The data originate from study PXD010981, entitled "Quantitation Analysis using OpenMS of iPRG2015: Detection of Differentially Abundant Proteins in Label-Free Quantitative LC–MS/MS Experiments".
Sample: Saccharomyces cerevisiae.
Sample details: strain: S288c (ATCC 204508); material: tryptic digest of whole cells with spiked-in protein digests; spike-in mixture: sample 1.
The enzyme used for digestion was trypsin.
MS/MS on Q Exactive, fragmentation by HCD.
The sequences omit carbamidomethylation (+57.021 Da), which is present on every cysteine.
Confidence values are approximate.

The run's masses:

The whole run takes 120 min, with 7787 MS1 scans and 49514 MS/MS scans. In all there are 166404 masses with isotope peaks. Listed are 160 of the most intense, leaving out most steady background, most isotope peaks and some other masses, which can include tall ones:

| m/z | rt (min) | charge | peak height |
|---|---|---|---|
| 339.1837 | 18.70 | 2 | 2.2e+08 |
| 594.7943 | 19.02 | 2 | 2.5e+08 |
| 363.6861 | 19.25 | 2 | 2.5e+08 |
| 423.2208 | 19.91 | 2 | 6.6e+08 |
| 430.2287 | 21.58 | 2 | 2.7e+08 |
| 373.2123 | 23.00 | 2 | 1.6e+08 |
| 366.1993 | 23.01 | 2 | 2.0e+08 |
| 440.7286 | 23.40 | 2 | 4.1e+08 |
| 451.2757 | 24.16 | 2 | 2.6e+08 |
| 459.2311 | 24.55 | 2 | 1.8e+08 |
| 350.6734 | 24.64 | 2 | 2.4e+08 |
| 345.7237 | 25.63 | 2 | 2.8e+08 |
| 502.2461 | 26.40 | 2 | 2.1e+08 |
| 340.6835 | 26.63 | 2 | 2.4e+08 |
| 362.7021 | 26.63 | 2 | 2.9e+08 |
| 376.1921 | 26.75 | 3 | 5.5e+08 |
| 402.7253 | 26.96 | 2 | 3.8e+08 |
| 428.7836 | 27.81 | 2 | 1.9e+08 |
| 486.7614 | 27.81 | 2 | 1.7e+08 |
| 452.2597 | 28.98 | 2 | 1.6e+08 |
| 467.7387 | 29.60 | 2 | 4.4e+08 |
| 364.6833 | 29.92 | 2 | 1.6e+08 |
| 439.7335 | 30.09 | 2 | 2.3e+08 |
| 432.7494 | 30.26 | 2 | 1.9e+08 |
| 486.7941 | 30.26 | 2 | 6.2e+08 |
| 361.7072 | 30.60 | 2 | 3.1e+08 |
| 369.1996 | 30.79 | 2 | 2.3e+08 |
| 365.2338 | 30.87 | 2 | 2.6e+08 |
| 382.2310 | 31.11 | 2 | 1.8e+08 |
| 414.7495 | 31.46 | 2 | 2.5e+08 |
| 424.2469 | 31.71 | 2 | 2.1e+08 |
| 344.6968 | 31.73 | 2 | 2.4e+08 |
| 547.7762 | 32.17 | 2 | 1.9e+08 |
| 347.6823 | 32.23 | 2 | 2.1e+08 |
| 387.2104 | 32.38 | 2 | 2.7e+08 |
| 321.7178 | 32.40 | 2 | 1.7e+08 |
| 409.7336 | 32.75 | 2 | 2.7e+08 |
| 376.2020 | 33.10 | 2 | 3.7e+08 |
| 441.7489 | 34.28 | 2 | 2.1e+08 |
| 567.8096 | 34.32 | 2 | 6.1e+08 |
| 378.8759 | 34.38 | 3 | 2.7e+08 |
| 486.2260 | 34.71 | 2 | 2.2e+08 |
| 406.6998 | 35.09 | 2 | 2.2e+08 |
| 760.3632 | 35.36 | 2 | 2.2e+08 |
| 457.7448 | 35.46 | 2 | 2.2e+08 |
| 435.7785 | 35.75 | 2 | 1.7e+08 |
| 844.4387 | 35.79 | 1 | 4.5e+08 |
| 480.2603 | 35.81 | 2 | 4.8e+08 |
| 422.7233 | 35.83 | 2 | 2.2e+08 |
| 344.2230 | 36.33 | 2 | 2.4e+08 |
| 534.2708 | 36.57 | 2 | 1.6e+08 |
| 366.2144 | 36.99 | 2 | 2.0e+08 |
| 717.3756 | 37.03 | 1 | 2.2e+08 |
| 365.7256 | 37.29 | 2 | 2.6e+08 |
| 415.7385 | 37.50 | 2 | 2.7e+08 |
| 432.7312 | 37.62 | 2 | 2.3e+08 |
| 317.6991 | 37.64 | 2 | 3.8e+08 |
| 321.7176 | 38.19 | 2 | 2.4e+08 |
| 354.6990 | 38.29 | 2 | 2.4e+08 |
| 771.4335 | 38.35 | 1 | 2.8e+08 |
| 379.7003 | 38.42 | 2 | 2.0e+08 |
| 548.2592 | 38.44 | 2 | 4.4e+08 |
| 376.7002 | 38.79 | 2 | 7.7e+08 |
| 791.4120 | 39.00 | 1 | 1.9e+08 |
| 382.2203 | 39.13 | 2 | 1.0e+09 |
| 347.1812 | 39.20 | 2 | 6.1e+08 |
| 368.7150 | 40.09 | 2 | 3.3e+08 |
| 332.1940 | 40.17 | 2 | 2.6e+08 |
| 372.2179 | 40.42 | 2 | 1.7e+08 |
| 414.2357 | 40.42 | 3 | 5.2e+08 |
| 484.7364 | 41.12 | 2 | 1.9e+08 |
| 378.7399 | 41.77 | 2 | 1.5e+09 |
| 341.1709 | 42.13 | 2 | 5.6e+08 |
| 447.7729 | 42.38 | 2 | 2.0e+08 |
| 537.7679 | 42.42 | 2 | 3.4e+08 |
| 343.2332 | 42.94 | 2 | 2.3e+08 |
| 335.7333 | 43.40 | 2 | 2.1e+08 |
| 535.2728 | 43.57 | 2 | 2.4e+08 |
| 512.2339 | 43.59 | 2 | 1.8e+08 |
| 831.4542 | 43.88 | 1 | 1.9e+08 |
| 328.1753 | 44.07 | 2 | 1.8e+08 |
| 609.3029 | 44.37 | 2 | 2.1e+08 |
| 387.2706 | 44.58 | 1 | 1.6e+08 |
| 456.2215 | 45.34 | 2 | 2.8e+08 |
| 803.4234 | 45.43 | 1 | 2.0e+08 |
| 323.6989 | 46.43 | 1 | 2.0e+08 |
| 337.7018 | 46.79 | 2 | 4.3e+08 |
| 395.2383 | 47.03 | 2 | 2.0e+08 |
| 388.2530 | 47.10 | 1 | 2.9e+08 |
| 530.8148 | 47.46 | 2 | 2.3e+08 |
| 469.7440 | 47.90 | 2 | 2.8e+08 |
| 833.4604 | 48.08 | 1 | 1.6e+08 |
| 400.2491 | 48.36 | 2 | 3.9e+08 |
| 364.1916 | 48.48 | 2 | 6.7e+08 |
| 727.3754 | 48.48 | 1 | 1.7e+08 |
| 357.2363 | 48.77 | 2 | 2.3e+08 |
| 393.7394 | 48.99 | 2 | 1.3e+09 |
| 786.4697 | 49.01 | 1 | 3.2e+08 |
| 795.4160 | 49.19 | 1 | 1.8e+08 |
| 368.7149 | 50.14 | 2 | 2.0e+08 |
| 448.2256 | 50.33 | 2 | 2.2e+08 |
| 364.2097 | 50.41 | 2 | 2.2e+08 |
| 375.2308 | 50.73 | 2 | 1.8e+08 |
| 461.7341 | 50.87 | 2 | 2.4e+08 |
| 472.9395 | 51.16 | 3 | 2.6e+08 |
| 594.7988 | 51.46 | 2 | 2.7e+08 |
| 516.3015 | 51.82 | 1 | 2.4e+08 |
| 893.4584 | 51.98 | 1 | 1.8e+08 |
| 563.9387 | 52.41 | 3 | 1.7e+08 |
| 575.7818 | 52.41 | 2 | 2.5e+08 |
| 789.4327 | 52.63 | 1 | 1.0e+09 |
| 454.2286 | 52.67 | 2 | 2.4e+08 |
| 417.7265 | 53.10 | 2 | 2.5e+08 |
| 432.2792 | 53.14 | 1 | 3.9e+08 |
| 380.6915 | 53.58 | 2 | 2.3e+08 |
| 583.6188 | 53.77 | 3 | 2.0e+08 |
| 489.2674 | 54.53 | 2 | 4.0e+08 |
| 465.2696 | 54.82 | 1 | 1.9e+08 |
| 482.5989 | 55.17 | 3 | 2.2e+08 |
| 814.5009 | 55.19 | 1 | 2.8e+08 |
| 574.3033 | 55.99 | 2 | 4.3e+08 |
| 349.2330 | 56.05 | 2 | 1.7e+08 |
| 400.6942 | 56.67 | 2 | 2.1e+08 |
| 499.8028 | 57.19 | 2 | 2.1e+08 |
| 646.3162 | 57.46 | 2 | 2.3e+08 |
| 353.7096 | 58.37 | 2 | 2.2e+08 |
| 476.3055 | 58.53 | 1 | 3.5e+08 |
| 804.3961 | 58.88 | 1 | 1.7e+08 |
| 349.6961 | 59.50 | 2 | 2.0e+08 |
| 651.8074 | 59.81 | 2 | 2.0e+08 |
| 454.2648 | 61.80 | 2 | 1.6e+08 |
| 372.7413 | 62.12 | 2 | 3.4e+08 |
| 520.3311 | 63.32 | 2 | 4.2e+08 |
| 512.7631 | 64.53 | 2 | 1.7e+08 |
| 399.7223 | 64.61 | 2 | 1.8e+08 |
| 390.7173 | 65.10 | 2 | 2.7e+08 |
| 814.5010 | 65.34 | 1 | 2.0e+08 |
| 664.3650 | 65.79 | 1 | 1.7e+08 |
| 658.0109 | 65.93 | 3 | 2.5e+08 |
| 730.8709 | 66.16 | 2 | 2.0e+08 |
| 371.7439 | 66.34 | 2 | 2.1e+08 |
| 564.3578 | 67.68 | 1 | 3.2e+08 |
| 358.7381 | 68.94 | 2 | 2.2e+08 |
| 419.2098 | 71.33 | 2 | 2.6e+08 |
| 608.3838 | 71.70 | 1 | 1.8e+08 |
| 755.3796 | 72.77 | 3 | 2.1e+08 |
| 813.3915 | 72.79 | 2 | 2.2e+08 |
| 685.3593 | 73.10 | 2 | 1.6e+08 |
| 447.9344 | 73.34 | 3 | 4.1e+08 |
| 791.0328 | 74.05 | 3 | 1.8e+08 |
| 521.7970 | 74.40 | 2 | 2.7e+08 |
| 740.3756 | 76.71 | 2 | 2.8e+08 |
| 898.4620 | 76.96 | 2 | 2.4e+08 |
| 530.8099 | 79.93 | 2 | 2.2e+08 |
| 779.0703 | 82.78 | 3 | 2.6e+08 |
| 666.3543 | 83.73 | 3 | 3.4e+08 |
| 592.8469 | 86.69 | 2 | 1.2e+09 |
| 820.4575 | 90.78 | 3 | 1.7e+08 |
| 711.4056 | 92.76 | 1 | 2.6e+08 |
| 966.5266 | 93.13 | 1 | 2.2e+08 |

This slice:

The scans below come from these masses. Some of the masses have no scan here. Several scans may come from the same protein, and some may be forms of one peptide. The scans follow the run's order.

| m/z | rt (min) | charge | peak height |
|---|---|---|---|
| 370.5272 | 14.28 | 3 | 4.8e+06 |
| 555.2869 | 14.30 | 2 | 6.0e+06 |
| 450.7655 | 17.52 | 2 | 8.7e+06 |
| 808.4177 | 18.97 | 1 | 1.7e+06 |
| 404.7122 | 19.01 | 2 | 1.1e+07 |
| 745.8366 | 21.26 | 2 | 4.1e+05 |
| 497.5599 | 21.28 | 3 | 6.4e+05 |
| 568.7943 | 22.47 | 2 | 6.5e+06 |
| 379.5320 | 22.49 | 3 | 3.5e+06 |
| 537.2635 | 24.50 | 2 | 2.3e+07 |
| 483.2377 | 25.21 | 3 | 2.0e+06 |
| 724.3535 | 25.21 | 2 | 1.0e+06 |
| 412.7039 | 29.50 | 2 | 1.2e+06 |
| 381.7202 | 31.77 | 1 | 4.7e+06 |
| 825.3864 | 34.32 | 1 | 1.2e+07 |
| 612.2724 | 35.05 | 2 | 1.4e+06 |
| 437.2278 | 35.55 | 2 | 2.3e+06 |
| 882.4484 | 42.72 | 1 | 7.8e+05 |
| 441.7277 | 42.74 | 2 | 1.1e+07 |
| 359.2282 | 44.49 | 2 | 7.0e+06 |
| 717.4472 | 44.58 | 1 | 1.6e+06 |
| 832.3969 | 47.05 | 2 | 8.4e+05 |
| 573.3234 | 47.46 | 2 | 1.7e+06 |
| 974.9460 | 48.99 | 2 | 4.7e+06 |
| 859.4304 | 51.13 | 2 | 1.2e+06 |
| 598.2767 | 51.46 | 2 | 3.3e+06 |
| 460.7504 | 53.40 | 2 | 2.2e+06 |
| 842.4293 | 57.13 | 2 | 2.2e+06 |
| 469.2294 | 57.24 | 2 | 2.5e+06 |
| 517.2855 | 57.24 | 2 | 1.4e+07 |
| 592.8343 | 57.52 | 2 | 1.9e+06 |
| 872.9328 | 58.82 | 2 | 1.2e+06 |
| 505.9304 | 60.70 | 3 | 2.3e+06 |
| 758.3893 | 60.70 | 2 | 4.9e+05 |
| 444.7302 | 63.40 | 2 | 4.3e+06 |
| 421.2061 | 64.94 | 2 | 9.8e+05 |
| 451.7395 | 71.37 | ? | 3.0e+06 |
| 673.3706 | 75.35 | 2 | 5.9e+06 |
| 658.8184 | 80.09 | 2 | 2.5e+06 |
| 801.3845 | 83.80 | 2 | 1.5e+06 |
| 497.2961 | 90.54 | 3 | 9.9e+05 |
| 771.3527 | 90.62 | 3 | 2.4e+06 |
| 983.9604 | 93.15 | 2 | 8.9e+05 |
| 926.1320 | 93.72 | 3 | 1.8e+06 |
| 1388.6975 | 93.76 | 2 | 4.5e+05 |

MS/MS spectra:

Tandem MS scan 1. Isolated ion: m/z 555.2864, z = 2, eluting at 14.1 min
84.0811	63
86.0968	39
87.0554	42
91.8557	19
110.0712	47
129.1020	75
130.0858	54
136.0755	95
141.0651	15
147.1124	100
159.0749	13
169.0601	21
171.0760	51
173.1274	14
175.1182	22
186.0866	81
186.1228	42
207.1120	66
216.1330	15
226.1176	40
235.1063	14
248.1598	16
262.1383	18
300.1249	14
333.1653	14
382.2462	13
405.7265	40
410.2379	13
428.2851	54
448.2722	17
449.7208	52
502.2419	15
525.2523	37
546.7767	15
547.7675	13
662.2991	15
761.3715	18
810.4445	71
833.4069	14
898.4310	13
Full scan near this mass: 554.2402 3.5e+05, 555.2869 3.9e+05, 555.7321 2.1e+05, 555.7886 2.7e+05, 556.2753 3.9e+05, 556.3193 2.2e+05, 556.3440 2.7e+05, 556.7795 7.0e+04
Leading candidate: ANNPQHSITK
Confidence in the match: 99%
Explained peaks: 84.0811 is imm(K-NH3); 86.0968 is imm(L/I); 87.0554 is imm(N); 110.0712 is imm(H); 129.1020 is y1-H2O; 130.0858 is y1-NH3; 147.1124 is y1; 169.0601 is b2-NH3; 186.0866 is b2; 248.1598 is y2; 405.7265 is y7++; 448.2722 is y4; 546.7767 is parent-NH3++; 662.2991 is b6; 810.4445 is y7

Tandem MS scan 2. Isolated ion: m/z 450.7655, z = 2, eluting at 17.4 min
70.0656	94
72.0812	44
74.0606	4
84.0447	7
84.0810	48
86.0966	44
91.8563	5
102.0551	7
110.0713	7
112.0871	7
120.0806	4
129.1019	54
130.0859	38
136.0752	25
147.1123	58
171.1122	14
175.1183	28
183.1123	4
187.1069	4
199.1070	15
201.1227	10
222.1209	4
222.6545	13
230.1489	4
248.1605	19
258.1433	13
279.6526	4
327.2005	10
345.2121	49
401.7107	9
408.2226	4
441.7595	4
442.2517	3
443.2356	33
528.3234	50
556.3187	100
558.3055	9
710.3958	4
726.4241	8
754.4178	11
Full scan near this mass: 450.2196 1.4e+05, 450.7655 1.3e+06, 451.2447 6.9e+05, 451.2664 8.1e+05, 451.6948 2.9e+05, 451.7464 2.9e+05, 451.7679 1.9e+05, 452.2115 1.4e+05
Leading candidate: RNTAIPTK
Confidence in the match: 70%
Explained peaks: 70.0656 is imm(P); 74.0606 is imm(T); 84.0810 is imm(K-NH3); 86.0966 is imm(L/I); 112.0871 is imm(R-NH3); 129.1019 is y1-H2O; 130.0859 is y1-NH3; 147.1123 is y1; 171.1122 is internal PT-CO; 199.1070 is internal PT; 222.1209 is b4++; 230.1489 is y2-H2O; 248.1605 is y2; 327.2005 is y3-H2O; 345.2121 is y3; 441.7595 is parent-H2O++; 442.2517 is parent-NH3++; 443.2356 is b4; 528.3234 is a5; 556.3187 is b5; 726.4241 is a7; 754.4178 is b7

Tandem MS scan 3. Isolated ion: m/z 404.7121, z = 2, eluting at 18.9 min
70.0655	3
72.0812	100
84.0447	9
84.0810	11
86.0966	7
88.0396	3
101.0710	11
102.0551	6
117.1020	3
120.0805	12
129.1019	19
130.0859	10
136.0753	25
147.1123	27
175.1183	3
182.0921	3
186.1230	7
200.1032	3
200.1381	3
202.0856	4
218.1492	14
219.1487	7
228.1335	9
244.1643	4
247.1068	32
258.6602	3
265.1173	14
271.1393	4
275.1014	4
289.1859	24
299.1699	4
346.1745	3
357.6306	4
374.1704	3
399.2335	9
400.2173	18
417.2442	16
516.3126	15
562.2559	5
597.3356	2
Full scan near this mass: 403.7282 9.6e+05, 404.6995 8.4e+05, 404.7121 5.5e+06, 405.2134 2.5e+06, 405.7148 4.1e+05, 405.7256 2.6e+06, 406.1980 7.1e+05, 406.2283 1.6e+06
Leading candidate: EYVQAAK
Confidence in the match: 99%
Explained peaks: 72.0812 is imm(V); 84.0447 is imm(E-H2O); 84.0810 is imm(K-NH3); 101.0710 is imm(Q); 102.0551 is a1; 129.1019 is y1-H2O; 130.0859 is y1-NH3; 136.0753 is imm(Y); 147.1123 is y1; 200.1032 is internal QA; 200.1381 is y2-H2O; 218.1492 is y2; 228.1335 is internal VQ; 258.6602 is y5++; 265.1173 is a2; 271.1393 is internal QAA; 275.1014 is b2-H2O; 289.1859 is y3; 299.1699 is internal VQA; 374.1704 is b3-H2O; 399.2335 is y4-H2O; 400.2173 is y4-NH3; 417.2442 is y4; 516.3126 is y5

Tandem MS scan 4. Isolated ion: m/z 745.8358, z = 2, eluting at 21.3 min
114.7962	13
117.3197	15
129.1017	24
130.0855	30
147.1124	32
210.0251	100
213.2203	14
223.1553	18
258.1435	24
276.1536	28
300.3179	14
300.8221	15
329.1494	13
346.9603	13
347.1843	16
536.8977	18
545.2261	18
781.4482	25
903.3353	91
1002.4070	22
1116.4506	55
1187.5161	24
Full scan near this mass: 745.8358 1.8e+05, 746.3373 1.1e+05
Leading candidate: RSGEDDQDVNVEK
Confidence in the match: 99%
Explained peaks: 129.1017 is y1-H2O; 130.0855 is y1-NH3; 147.1124 is y1; 258.1435 is y2-H2O; 276.1536 is y2; 545.2261 is b5; 903.3353 is b8; 1002.4070 is b9; 1116.4506 is b10

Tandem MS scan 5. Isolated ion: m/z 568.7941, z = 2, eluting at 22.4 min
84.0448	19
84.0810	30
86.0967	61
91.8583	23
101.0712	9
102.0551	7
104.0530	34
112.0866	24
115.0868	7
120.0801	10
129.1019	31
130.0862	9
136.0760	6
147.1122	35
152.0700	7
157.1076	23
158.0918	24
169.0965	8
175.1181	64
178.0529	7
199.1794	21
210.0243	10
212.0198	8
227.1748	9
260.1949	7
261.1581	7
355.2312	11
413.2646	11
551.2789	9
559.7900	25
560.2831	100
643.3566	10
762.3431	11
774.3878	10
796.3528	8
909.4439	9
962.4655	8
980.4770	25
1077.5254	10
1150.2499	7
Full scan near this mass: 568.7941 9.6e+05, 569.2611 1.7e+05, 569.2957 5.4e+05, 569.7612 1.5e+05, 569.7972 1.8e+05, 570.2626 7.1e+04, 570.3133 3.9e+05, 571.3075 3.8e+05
Leading candidate: RALSSQMSTR
Confidence in the match: 99%
Explained peaks: 84.0448 is imm(Q-NH3); 86.0967 is imm(L/I); 101.0712 is imm(Q); 104.0530 is imm(M); 112.0866 is imm(R-NH3); 157.1076 is y1-H2O; 158.0918 is y1-NH3; 175.1181 is y1; 559.7900 is parent-H2O++; 560.2831 is parent-NH3++; 774.3878 is b7; 796.3528 is y7; 909.4439 is y8; 962.4655 is b9; 980.4770 is y9

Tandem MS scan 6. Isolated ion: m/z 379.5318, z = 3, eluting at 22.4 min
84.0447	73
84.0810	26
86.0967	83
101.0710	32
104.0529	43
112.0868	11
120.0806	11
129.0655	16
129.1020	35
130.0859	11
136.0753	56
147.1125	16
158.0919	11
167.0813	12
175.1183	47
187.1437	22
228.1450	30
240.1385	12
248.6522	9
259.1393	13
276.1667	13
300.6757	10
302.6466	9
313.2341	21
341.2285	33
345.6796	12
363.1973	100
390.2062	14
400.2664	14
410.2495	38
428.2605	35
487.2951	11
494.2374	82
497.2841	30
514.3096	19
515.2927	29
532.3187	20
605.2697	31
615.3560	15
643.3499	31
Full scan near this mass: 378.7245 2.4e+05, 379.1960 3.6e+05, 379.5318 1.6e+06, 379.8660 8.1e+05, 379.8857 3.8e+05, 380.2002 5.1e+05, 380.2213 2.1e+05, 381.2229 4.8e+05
Leading candidate: RALSSQMSTR
Confidence in the match: 99%
Explained peaks: 84.0447 is imm(Q-NH3); 86.0967 is imm(L/I); 101.0710 is imm(Q); 104.0529 is imm(M); 112.0868 is imm(R-NH3); 158.0919 is y1-NH3; 175.1183 is y1; 228.1450 is b2; 259.1393 is y2-NH3; 276.1667 is y2; 302.6466 is y5-H2O++; 313.2341 is a3; 341.2285 is b3; 363.1973 is y3; 400.2664 is a4; 410.2495 is b4-H2O; 428.2605 is b4; 487.2951 is a5; 494.2374 is y4; 497.2841 is b5-H2O; 515.2927 is b5; 605.2697 is y5-NH3; 615.3560 is a6; 643.3499 is b6

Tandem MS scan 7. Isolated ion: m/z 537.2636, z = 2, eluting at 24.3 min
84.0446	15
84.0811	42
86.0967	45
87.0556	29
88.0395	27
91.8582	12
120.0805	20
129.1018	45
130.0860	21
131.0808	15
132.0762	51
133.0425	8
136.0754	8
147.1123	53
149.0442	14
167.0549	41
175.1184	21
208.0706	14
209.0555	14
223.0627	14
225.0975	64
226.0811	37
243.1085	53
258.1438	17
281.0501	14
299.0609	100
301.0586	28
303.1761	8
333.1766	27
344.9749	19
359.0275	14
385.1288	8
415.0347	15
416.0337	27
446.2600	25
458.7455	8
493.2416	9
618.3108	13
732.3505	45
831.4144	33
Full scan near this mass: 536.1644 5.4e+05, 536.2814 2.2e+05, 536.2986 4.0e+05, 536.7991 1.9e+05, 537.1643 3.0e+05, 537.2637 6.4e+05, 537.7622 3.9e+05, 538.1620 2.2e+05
Leading candidate: NQVNGDLGEK
Confidence in the match: 99%
Explained peaks: 84.0446 is imm(E-H2O); 84.0811 is imm(K-NH3); 86.0967 is imm(L/I); 87.0556 is a1; 88.0395 is imm(D); 129.1018 is y1-H2O; 130.0860 is y1-NH3; 147.1123 is y1; 225.0975 is b2-H2O; 226.0811 is b2-NH3; 243.1085 is b2; 258.1438 is y2-H2O; 333.1766 is y3; 446.2600 is y4; 618.3108 is y6; 732.3505 is y7; 831.4144 is y8

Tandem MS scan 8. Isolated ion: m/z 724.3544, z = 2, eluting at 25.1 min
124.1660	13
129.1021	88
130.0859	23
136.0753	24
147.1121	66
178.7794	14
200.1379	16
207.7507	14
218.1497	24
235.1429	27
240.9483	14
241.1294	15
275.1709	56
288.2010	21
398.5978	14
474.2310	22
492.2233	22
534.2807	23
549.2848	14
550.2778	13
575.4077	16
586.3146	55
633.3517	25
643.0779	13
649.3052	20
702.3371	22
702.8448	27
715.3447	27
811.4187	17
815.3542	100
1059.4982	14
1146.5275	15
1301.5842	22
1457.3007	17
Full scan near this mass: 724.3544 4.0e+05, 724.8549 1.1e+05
Leading candidate: TRDTPEDVSTAGAK
Confidence in the match: 90%
Explained peaks: 129.1021 is y1-H2O; 130.0859 is y1-NH3; 147.1121 is y1; 200.1379 is y2-H2O; 218.1497 is y2; 241.1294 is b2-NH3; 275.1709 is y3; 474.2310 is b4; 492.2233 is b9-H2O++; 534.2807 is y6; 633.3517 is y7; 715.3447 is parent-H2O++; 815.3542 is b7; 1301.5842 is b13

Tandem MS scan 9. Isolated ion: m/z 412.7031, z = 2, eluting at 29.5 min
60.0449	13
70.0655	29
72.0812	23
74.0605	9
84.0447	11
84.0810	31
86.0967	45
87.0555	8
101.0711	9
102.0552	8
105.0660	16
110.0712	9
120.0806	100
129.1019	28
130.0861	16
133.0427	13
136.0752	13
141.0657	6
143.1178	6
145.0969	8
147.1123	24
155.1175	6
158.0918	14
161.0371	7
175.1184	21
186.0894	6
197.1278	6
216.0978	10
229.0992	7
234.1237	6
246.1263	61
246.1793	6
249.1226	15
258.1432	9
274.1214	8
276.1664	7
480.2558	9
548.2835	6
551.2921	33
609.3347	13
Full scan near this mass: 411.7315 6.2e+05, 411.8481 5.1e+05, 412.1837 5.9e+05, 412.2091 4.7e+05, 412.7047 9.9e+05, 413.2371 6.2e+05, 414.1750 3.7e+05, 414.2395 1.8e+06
Leading candidate: CIAYAAR
Confidence in the match: 85%
Explained peaks: 86.0967 is imm(L/I); 133.0427 is a1; 136.0752 is imm(Y); 158.0918 is y1-NH3; 175.1184 is y1; 246.1263 is a2; 274.1214 is b2; 480.2558 is y4; 551.2921 is y5

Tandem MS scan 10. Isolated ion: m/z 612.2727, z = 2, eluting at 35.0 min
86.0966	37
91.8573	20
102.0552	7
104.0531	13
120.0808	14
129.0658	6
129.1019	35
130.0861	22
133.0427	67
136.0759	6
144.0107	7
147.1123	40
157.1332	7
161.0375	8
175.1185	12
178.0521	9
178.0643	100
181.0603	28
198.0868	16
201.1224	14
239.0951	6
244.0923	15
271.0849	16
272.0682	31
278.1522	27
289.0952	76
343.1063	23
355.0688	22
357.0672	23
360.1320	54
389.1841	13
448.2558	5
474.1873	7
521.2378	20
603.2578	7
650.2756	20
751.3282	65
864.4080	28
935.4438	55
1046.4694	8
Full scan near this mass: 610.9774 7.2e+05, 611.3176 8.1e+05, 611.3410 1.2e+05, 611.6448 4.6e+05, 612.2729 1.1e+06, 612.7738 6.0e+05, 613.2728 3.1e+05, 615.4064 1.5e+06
Leading candidate: CQALTENEMK
Confidence in the match: 99%
Explained peaks: 86.0966 is imm(L/I); 102.0552 is imm(E); 104.0531 is imm(M); 129.1019 is y1-H2O; 130.0861 is y1-NH3; 133.0427 is a1; 147.1123 is y1; 244.0923 is internal EN; 271.0849 is b2-H2O; 272.0682 is b2-NH3; 278.1522 is y2; 289.0952 is b2; 343.1063 is b3-NH3; 360.1320 is b3; 389.1841 is y3-H2O; 521.2378 is y4; 650.2756 is y5; 751.3282 is y6; 864.4080 is y7; 935.4438 is y8; 1046.4694 is y9-NH3

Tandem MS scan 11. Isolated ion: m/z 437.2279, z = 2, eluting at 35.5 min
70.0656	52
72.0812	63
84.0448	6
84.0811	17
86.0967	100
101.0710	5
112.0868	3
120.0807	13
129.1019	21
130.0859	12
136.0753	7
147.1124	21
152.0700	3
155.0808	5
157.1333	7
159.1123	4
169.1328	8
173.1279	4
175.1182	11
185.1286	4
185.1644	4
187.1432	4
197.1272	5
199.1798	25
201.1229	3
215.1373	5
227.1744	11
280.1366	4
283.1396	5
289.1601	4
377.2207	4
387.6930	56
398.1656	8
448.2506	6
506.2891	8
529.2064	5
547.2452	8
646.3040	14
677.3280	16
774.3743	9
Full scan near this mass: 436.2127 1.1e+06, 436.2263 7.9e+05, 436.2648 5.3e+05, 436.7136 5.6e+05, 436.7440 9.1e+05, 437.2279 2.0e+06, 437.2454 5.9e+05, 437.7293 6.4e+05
Leading candidate: VPGQDMVK
Confidence in the match: 98%
Explained peaks: 70.0656 is imm(P); 72.0812 is imm(V); 84.0448 is imm(Q-NH3); 84.0811 is imm(K-NH3); 101.0710 is imm(Q); 129.1019 is y1-H2O; 130.0859 is y1-NH3; 147.1124 is y1; 155.0808 is internal PG; 169.1328 is a2; 197.1272 is b2; 283.1396 is internal PGQ; 377.2207 is y3; 387.6930 is y7++; 398.1656 is internal PGQD; 529.2064 is internal PGQDM; 677.3280 is y6; 774.3743 is y7

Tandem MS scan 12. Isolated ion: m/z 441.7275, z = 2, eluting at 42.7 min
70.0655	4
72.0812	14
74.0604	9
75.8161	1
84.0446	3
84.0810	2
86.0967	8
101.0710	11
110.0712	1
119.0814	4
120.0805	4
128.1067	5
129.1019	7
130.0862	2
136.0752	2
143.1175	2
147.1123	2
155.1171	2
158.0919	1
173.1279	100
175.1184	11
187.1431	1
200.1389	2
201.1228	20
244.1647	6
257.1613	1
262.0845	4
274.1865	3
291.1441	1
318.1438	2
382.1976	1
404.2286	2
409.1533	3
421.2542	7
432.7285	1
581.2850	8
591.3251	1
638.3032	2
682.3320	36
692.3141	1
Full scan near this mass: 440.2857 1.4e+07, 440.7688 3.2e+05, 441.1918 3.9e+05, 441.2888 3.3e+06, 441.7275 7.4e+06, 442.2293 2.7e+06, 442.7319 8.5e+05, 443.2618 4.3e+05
Leading candidate: TVTCFVR
Confidence in the match: 99%
Explained peaks: 72.0812 is imm(V); 74.0604 is a1; 120.0805 is imm(F); 158.0919 is y1-NH3; 173.1279 is a2; 175.1184 is y1; 201.1228 is b2; 257.1613 is y2-NH3; 262.0845 is internal TC; 274.1865 is y2; 291.1441 is y4++; 382.1976 is y6-H2O++; 404.2286 is y3-NH3; 409.1533 is internal TCF; 421.2542 is y3; 581.2850 is y4; 682.3320 is y5

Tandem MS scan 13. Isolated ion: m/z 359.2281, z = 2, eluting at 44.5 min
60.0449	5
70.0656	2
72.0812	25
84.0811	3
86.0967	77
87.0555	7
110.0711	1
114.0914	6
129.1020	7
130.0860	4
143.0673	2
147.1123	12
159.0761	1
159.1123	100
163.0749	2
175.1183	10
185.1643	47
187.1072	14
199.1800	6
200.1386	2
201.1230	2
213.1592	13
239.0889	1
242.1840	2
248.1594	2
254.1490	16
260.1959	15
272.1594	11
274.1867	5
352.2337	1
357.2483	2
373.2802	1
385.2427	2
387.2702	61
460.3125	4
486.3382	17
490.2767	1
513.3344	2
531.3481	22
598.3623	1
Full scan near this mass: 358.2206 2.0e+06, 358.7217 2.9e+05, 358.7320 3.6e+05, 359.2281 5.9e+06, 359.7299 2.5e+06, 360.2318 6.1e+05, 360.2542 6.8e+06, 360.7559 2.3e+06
Leading candidate: SVASIIK
Confidence in the match: 99%
Explained peaks: 60.0449 is a1; 72.0812 is imm(V); 84.0811 is imm(K-NH3); 86.0967 is imm(L/I); 129.1020 is y1-H2O; 130.0860 is y1-NH3; 147.1123 is y1; 159.0761 is internal AS; 159.1123 is a2; 187.1072 is b2; 201.1230 is internal SI; 242.1840 is y2-H2O; 254.1490 is internal ASI-H2O; 260.1959 is y2; 272.1594 is internal ASI; 373.2802 is y3; 385.2427 is internal ASII; 460.3125 is y4; 513.3344 is y5-H2O; 531.3481 is y5

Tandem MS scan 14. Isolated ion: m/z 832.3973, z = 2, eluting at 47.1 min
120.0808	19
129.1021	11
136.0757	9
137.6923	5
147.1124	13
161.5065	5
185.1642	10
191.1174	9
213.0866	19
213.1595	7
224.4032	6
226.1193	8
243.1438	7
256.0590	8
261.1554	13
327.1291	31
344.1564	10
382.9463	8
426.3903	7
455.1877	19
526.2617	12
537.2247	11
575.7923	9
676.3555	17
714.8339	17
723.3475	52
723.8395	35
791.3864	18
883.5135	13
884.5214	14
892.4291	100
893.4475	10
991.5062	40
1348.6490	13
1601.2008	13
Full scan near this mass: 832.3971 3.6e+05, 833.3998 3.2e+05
Leading candidate: FAPDNQVTDSSQLNK
Confidence in the match: 99%
Explained peaks: 120.0808 is imm(F); 129.1021 is y1-H2O; 147.1124 is y1; 191.1174 is a2; 213.0866 is internal PD; 243.1438 is y2-H2O; 261.1554 is y2; 327.1291 is internal PDN; 455.1877 is internal PDNQ; 676.3555 is y6; 714.8339 is y13-NH3++; 723.3475 is y13++; 791.3864 is y7; 892.4291 is y8; 991.5062 is y9; 1348.6490 is y12

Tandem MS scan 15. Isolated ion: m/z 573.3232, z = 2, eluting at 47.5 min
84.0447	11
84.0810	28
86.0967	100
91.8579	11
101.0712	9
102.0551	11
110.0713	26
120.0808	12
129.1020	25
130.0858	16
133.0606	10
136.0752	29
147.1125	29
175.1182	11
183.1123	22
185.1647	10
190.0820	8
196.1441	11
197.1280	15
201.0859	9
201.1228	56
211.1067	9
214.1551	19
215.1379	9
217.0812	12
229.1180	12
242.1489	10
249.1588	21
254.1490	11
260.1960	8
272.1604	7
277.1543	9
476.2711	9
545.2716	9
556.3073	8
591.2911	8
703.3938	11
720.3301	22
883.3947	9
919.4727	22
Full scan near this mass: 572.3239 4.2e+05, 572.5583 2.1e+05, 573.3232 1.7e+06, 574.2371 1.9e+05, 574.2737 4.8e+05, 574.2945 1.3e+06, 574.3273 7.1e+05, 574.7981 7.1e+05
Leading candidate: no peptide assigned

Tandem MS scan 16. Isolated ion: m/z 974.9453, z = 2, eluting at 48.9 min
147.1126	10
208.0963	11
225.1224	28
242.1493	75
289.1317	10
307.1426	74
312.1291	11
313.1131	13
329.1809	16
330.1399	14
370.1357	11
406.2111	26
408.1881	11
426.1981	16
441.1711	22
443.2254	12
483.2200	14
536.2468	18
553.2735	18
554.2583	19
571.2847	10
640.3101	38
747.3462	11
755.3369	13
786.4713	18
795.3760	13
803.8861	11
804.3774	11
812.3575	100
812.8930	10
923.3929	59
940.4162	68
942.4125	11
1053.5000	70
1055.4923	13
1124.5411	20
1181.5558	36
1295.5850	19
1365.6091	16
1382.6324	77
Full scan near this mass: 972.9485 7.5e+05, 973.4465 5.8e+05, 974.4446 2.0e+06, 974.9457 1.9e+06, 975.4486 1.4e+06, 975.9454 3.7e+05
Leading candidate: none found

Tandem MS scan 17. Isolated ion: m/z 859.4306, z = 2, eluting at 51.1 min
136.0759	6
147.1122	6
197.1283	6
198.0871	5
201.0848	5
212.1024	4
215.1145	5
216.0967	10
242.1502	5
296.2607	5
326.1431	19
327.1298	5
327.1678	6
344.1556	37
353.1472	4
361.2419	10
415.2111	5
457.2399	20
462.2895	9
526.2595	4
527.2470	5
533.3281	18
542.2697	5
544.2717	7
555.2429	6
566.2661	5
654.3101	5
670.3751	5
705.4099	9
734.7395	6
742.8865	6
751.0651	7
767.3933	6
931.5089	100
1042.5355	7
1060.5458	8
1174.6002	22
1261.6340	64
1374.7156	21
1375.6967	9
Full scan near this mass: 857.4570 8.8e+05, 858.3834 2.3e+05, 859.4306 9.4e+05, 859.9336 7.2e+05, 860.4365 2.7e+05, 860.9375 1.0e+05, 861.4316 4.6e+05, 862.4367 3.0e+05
Leading candidate: NTQLSNEPETAATTIK
Confidence in the match: 99%
Explained peaks: 147.1122 is y1; 198.0871 is b2-H2O; 216.0967 is b2; 242.1502 is internal QL; 326.1431 is b3-H2O; 327.1298 is b3-NH3; 344.1556 is b3; 361.2419 is y3; 457.2399 is b4; 462.2895 is y4; 526.2595 is b5-H2O; 527.2470 is b5-NH3; 533.3281 is y5; 544.2717 is b5; 705.4099 is y7; 742.8865 is y14-H2O++; 931.5089 is y9; 1042.5355 is y10-H2O; 1060.5458 is y10; 1174.6002 is y11; 1261.6340 is y12; 1374.7156 is y13

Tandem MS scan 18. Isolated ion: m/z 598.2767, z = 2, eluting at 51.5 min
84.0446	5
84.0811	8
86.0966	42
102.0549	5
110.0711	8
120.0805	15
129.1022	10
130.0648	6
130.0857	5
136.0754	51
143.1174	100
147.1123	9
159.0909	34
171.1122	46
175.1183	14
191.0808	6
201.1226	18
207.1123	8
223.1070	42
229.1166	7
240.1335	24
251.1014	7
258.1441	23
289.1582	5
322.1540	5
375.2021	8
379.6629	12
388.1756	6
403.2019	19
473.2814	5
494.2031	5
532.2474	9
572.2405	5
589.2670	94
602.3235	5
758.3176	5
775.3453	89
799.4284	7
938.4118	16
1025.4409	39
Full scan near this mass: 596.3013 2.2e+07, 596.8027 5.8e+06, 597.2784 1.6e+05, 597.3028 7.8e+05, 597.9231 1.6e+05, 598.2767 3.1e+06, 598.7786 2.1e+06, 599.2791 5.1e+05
Leading candidate: GISYWGENNR
Confidence in the match: 99%
Explained peaks: 84.0446 is imm(E-H2O); 86.0966 is imm(L/I); 102.0549 is imm(E); 136.0754 is imm(Y); 143.1174 is a2; 159.0909 is imm(W); 171.1122 is b2; 175.1183 is y1; 201.1226 is internal IS; 223.1070 is internal SY-CO; 240.1335 is b3-H2O; 251.1014 is internal SY; 258.1441 is b3; 289.1582 is y2; 379.6629 is y6-NH3++; 388.1756 is y6++; 403.2019 is y3; 494.2031 is internal SYWG; 532.2474 is y4; 572.2405 is y5-NH3; 589.2670 is y5; 758.3176 is y6-NH3; 775.3453 is y6; 938.4118 is y7; 1025.4409 is y8

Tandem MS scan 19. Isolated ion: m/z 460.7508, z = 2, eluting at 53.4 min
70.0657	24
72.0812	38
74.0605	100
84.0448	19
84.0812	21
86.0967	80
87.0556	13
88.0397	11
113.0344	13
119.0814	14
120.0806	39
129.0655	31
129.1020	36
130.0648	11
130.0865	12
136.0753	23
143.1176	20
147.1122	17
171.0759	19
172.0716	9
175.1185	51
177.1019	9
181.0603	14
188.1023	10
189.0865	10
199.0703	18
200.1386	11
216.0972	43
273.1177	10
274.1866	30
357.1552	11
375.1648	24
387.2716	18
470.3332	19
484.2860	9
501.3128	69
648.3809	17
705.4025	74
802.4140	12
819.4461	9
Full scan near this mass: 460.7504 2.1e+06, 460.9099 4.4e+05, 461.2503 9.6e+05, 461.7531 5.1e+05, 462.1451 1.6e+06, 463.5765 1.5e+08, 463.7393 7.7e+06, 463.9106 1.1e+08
Leading candidate: TNGFNLVR
Confidence in the match: 99%
Explained peaks: 72.0812 is imm(V); 74.0605 is a1; 86.0967 is imm(L/I); 87.0556 is imm(N); 120.0806 is imm(F); 172.0716 is internal NG; 175.1185 is y1; 188.1023 is a2; 199.0703 is b2-NH3; 216.0972 is b2; 273.1177 is b3; 274.1866 is y2; 387.2716 is y3; 484.2860 is y4-NH3; 501.3128 is y4; 648.3809 is y5; 705.4025 is y6; 802.4140 is y7-NH3; 819.4461 is y7

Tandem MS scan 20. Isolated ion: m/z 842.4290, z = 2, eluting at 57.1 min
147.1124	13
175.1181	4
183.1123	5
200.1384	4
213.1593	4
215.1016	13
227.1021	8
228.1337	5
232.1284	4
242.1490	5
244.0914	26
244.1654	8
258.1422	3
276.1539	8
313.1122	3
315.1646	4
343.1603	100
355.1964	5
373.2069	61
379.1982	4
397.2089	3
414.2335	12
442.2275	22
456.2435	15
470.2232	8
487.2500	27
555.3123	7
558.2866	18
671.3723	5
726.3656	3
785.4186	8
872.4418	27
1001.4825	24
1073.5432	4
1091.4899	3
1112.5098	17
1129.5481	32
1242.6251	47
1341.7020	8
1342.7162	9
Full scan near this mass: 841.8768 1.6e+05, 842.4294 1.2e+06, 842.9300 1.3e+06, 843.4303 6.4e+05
Leading candidate: VDQVLQESNLANPEK
Confidence in the match: 99%
Explained peaks: 147.1124 is y1; 200.1384 is internal QV-CO; 213.1593 is internal VL; 215.1016 is b2; 227.1021 is internal PE; 228.1337 is internal QV; 242.1490 is internal LQ; 244.0914 is internal DQ; 258.1422 is y2-H2O; 276.1539 is y2; 315.1646 is a3; 343.1603 is b3; 355.1964 is y3-H2O; 373.2069 is y3; 414.2335 is a4; 442.2275 is b4; 456.2435 is internal DQVL; 470.2232 is y4-NH3; 487.2500 is y4; 555.3123 is b5; 558.2866 is y5; 671.3723 is y6; 726.3656 is y13-H2O++; 785.4186 is y7; 872.4418 is y8; 1001.4825 is y9; 1112.5098 is y10-NH3; 1129.5481 is y10; 1242.6251 is y11; 1341.7020 is y12; 1342.7162 is y12 isotope

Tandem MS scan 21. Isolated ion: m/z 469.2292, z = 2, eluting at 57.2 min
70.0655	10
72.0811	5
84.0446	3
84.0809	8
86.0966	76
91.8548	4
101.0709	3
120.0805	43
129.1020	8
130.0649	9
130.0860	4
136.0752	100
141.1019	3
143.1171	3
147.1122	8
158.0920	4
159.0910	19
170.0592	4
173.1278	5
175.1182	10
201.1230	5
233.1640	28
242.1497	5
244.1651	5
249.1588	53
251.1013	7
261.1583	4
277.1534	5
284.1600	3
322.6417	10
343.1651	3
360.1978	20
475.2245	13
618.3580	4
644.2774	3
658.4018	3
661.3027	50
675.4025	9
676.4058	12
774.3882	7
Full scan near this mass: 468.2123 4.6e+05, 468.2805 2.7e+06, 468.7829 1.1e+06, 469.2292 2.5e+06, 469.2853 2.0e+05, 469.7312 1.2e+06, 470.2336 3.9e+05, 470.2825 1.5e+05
Leading candidate: YLWDNAR
Confidence in the match: 99%
Explained peaks: 86.0966 is imm(L/I); 136.0752 is imm(Y); 158.0920 is y1-NH3; 159.0910 is imm(W); 175.1182 is y1; 249.1588 is a2; 277.1534 is b2; 322.6417 is y5-NH3++; 360.1978 is y3; 475.2245 is y4; 644.2774 is y5-NH3; 661.3027 is y5; 774.3882 is y6

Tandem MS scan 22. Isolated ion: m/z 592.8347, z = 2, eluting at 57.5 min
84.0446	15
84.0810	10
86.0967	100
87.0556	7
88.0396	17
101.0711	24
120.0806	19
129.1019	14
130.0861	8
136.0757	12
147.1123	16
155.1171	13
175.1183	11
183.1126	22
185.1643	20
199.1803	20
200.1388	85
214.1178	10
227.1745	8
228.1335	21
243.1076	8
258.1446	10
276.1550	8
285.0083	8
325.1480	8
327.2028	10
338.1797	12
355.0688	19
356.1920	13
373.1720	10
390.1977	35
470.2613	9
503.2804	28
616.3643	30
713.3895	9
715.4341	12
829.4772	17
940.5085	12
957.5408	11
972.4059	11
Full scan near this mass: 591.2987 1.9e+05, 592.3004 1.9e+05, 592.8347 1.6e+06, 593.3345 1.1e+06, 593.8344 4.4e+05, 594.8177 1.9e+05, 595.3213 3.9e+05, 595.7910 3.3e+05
Leading candidate: NLQNVIINEK
Confidence in the match: 99%
Explained peaks: 84.0446 is imm(E-H2O); 84.0810 is imm(K-NH3); 86.0967 is imm(L/I); 87.0556 is a1; 101.0711 is imm(Q); 129.1019 is y1-H2O; 130.0861 is y1-NH3; 147.1123 is y1; 199.1803 is internal II-CO; 200.1388 is a2; 214.1178 is internal NV; 227.1745 is internal II; 228.1335 is b2; 243.1076 is internal QN; 258.1446 is y2-H2O; 276.1550 is y2; 327.2028 is internal NVI; 338.1797 is b3-H2O; 356.1920 is b3; 373.1720 is y3-NH3; 390.1977 is y3; 470.2613 is y8-H2O++; 503.2804 is y4; 616.3643 is y5; 715.4341 is y6; 829.4772 is y7; 940.5085 is y8-NH3; 957.5408 is y8

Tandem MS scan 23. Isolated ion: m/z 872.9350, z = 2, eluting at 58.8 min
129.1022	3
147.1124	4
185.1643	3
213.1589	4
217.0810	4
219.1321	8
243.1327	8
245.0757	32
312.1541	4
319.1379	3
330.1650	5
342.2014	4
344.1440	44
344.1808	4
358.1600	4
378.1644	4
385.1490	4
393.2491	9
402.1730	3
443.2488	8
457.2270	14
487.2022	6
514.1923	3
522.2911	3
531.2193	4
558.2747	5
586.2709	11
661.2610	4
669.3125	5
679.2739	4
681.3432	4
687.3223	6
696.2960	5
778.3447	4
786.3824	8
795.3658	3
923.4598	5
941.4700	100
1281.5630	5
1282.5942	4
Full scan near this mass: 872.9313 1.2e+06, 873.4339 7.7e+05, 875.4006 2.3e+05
Leading candidate: no reliable match

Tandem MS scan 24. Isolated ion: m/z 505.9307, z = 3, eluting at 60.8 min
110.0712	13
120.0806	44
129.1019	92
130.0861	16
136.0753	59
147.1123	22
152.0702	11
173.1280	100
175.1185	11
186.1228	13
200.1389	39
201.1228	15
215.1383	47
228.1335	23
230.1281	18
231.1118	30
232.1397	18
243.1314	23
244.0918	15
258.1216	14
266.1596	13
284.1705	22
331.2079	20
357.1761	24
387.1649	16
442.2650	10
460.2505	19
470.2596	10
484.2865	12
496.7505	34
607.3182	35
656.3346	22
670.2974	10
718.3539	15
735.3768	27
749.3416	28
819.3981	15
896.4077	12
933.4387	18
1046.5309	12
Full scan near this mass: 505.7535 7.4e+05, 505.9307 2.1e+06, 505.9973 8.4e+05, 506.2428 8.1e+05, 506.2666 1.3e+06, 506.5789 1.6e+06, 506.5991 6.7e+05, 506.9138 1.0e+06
Leading candidate: IENIINYGDSIHK
Confidence in the match: 99%
Explained peaks: 110.0712 is imm(H); 129.1019 is y1-H2O; 130.0861 is y1-NH3; 136.0753 is imm(Y); 147.1123 is y1; 215.1383 is a2; 243.1314 is b2; 266.1596 is y2-H2O; 284.1705 is y2; 357.1761 is b3; 442.2650 is a4; 470.2596 is b4; 484.2865 is y4; 656.3346 is y6; 819.3981 is y7; 933.4387 is y8; 1046.5309 is y9

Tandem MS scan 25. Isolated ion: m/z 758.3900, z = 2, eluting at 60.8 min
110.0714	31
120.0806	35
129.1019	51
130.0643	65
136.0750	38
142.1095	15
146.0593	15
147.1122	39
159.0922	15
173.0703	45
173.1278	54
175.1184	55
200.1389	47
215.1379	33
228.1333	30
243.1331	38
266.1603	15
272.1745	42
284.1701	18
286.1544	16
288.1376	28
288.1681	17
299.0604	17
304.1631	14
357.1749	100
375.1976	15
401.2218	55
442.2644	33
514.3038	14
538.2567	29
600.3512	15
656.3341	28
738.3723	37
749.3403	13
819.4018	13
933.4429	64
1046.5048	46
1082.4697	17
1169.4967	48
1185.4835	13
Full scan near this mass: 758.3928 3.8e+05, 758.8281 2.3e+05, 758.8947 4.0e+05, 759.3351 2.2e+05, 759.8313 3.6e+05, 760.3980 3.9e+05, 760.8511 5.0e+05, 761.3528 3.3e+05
The same neutral mass as scan 24, in a different charge state and at about the same time. Shared peaks include scan 24's b2, b3, y1, y2, y6, y7 and y8.
Leading candidate: IENIINYGDSIHK
Confidence in the match: 99%
Explained peaks: 110.0714 is imm(H); 129.1019 is y1-H2O; 136.0750 is imm(Y); 147.1122 is y1; 215.1379 is a2; 243.1331 is b2; 266.1603 is y2-H2O; 284.1701 is y2; 357.1749 is b3; 656.3341 is y6; 819.4018 is y7; 933.4429 is y8

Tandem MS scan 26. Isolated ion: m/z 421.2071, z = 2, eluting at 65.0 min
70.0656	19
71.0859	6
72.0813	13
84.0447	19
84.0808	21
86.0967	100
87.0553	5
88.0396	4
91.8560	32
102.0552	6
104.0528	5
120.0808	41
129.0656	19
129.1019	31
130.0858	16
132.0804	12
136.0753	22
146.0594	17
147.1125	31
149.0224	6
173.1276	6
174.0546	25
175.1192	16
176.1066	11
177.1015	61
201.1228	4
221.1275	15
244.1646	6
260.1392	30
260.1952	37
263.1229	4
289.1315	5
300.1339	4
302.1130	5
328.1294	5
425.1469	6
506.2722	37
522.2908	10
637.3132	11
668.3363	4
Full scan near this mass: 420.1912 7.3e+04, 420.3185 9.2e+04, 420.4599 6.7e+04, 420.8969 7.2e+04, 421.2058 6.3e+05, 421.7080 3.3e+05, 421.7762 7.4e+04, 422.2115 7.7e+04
Leading candidate: no peptide assigned

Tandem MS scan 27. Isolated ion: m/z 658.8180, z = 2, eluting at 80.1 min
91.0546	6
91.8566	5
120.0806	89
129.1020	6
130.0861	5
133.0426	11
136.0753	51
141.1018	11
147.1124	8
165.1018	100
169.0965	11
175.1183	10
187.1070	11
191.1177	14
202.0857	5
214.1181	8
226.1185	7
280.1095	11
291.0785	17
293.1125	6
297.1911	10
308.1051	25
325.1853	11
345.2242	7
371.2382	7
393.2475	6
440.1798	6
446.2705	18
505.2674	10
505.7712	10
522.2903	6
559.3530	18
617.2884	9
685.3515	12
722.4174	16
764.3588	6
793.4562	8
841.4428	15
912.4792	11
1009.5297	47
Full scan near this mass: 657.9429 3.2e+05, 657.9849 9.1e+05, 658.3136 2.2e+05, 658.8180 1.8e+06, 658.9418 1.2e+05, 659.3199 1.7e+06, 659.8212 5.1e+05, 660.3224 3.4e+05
Leading candidate: FCPAGVYEFVK
Confidence in the match: 99%
Explained peaks: 120.0806 is imm(F); 129.1020 is y1-H2O; 130.0861 is y1-NH3; 133.0426 is imm(C(cam)); 136.0753 is imm(Y); 141.1018 is internal PA-CO; 147.1124 is y1; 169.0965 is internal PA; 226.1185 is internal PAG; 280.1095 is a2; 293.1125 is internal YE; 308.1051 is b2; 325.1853 is internal PAGV; 393.2475 is y3; 440.1798 is internal YEF; 505.2674 is y9++; 505.7712 is y9++ isotope; 522.2903 is y4; 617.2884 is internal PAGVYE; 685.3515 is y5; 841.4428 is y7; 912.4792 is y8; 1009.5297 is y9

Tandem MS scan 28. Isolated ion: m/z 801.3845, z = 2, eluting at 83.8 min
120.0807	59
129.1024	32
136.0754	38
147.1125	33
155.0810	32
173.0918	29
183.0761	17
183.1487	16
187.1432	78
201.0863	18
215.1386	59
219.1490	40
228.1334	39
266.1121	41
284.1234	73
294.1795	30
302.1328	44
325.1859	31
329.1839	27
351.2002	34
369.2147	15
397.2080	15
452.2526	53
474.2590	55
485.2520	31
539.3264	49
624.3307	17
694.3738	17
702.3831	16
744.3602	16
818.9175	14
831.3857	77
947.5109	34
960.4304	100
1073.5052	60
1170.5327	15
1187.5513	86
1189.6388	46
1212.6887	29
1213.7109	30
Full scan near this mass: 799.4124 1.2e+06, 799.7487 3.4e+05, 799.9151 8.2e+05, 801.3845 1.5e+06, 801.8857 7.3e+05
Leading candidate: EATINLESYESAFK
Confidence in the match: 99%
Explained peaks: 120.0807 is imm(F); 129.1024 is y1-H2O; 136.0754 is imm(Y); 147.1125 is y1; 173.0918 is a2; 183.0761 is b2-H2O; 187.1432 is internal TI-CO; 201.0863 is b2; 215.1386 is internal TI; 228.1334 is internal IN; 284.1234 is b3-H2O; 294.1795 is y2; 302.1328 is b3; 397.2080 is b4-H2O; 452.2526 is y4; 624.3307 is b6-H2O; 744.3602 is y6; 831.3857 is y7; 960.4304 is y8; 1073.5052 is y9; 1170.5327 is y10-NH3; 1187.5513 is y10

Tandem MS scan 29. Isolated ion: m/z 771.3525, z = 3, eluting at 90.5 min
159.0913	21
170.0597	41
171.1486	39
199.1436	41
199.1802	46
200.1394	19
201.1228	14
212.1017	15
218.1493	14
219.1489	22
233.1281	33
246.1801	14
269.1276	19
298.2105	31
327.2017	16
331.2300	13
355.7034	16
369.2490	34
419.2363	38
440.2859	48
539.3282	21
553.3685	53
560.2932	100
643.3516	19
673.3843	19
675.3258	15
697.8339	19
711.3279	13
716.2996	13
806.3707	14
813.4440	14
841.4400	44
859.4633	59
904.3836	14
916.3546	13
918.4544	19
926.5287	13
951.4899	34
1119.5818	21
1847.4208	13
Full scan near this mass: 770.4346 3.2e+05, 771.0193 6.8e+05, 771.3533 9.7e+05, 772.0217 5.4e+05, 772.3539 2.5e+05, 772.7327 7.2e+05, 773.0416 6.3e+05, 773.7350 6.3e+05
Leading candidate: no reliable match

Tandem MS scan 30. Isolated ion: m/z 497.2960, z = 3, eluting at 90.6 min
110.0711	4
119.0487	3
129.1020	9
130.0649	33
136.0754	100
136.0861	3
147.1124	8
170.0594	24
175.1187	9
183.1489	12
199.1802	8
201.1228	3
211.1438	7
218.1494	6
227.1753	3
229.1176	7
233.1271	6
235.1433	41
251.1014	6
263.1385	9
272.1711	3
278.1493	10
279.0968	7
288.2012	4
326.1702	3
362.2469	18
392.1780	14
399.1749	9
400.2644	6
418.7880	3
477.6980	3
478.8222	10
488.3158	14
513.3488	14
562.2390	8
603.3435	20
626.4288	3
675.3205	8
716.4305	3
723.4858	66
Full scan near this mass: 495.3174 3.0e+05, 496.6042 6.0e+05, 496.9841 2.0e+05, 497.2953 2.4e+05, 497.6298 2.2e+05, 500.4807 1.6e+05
Leading candidate: YVLDYLPIIKPR
Confidence in the match: 99%
Explained peaks: 136.0754 is imm(Y); 175.1187 is y1; 183.1489 is internal LP-CO; 199.1802 is internal II-CO; 201.1228 is internal LD-CO; 211.1438 is internal LP; 227.1753 is internal II; 229.1176 is internal LD; 235.1433 is a2; 251.1014 is internal DY-CO; 263.1385 is b2; 272.1711 is y2; 279.0968 is internal DY; 362.2469 is y6++; 392.1780 is internal LDY; 400.2644 is y3; 418.7880 is y7++; 513.3488 is y4; 626.4288 is y5; 723.4858 is y6

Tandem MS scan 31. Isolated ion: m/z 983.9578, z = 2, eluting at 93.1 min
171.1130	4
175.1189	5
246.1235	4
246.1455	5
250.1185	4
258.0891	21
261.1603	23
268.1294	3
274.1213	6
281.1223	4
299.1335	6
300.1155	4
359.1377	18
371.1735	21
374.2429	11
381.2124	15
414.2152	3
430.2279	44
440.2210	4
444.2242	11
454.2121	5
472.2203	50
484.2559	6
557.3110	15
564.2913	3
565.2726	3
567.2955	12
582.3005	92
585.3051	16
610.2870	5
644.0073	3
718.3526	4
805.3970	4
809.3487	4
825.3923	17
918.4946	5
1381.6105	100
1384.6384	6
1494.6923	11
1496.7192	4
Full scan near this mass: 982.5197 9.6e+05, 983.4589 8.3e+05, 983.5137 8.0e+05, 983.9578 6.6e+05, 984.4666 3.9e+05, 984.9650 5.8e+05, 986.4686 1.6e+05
Leading candidate: no reliable match

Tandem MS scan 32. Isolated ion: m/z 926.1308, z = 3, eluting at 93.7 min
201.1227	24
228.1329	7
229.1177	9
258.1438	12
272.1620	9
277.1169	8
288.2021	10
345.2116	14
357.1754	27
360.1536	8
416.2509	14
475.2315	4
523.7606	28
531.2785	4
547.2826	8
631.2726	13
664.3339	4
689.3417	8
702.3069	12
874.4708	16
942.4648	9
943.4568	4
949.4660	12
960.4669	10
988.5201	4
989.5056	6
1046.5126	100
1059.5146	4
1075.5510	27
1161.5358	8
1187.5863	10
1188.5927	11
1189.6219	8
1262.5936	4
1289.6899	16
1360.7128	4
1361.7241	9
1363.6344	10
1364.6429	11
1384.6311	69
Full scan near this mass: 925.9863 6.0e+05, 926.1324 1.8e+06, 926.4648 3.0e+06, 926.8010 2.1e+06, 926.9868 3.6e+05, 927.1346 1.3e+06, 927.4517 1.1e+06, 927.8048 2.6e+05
Leading candidate: SLATSGDSLGAVQLLTTDPPYSADAPTK
Confidence in the match: 99%
Explained peaks: 201.1227 is b2; 228.1329 is internal VQ; 258.1438 is internal SLG; 272.1620 is b3; 345.2116 is y3; 416.2509 is y4; 475.2315 is y9++; 523.7606 is y10++; 531.2785 is y5; 631.2726 is internal PPYSAD; 689.3417 is y7; 942.4648 is b11-H2O; 949.4660 is y9; 960.4669 is b11; 1046.5126 is y10; 1059.5146 is b12; 1161.5358 is y11; 1187.5863 is b13; 1188.5927 is b13 isotope; 1262.5936 is y12; 1363.6344 is y13; 1364.6429 is y13 isotope

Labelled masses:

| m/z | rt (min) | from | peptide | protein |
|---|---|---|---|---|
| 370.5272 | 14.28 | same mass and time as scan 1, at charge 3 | ANNPQHSITK | OYE2 |
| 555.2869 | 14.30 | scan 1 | ANNPQHSITK | OYE2 |
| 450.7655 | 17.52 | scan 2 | RNTAIPTK (uncertain) | KAR2, if the peptide is right |
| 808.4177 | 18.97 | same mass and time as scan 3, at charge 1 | EYVQAAK | OYE2 |
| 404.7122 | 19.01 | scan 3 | EYVQAAK | OYE2 |
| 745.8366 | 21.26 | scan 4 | RSGEDDQDVNVEK | SSF1 |
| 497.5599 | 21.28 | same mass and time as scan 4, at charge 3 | RSGEDDQDVNVEK | SSF1 |
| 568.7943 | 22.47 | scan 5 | RALSSQMSTR | KAR2 |
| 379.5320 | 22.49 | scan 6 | RALSSQMSTR | KAR2 |
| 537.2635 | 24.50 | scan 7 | NQVNGDLGEK | KAR2 |
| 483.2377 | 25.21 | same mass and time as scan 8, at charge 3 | TRDTPEDVSTAGAK | YIL002W-A |
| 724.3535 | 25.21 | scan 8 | TRDTPEDVSTAGAK | YIL002W-A |
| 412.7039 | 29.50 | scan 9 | CIAYAAR | CIR2 |
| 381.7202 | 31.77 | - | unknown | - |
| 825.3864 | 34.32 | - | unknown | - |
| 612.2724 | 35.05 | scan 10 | CQALTENEMK | SIT4 |
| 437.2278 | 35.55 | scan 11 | VPGQDMVK | CIR2 |
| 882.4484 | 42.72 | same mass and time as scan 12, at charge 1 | TVTCFVR | CCT5 |
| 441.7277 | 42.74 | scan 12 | TVTCFVR | CCT5 |
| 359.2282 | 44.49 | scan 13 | SVASIIK | CCT5 |
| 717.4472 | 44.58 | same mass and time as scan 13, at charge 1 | SVASIIK | CCT5 |
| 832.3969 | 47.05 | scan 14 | FAPDNQVTDSSQLNK | SIR3 |
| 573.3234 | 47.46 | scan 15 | unknown | - |
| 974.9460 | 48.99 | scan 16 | unknown | - |
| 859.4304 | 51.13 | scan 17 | NTQLSNEPETAATTIK | DUF1 |
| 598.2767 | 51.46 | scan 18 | GISYWGENNR | PMT1 |
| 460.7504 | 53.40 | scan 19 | TNGFNLVR | EXG2 |
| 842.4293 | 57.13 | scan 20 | VDQVLQESNLANPEK | UTP14 |
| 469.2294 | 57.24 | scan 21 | YLWDNAR | SDS24 |
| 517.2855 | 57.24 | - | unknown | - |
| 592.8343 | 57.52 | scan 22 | NLQNVIINEK | UTP14 |
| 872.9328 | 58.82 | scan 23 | unknown | - |
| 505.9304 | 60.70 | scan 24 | IENIINYGDSIHK | EXG2 |
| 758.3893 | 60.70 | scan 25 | IENIINYGDSIHK | EXG2 |
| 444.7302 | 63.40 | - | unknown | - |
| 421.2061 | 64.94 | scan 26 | unknown | - |
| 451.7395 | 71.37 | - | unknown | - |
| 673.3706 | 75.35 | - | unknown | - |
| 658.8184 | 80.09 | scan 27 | FCPAGVYEFVK | CIR2 |
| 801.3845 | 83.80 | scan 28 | EATINLESYESAFK | CIR2 |
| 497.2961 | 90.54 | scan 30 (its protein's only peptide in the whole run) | YVLDYLPIIKPR | TAH18 (rests on one peptide) |
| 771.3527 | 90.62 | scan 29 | unknown | - |
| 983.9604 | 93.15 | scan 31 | unknown | - |
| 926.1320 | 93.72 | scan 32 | SLATSGDSLGAVQLLTTDPPYSADAPTK | ARC15 |
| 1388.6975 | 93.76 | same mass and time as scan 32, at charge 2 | SLATSGDSLGAVQLLTTDPPYSADAPTK | ARC15 |

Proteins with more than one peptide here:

- Scans 1 and 3: 2 peptides of NADPH dehydrogenase 2 (OYE2, Q03558). These scans cover residues 155-164 and 173-179 of its 400 residues.
- Scans 5, 6 and 7: 2 peptides of Endoplasmic reticulum chaperone BiP (KAR2, P16474). These scans cover residues 317-326 and 594-603 of its 682 residues. Scan 2 may belong here too.
- Scans 9, 11, 27 and 28: 4 peptides of Probable electron transfer flavoprotein-ubiquinone oxidoreductase, mitochondrial (CIR2, Q08822). These scans cover residues 355-361, 437-450, 550-557 and 573-583 of its 631 residues.
- Scans 12 and 13: 2 peptides of T-complex protein 1 subunit epsilon (CCT5, P40413). These scans cover residues 56-62 and 403-409 of its 562 residues.
- Scans 19, 24 and 25: 2 peptides of Glucan 1,3-beta-glucosidase 2 (EXG2, P52911). These scans cover residues 130-137 and 351-363 of its 562 residues.
- Scans 20 and 22: 2 peptides of U3 small nucleolar RNA-associated protein 14 (UTP14, Q04500). These scans cover residues 342-356 and 825-834 of its 899 residues.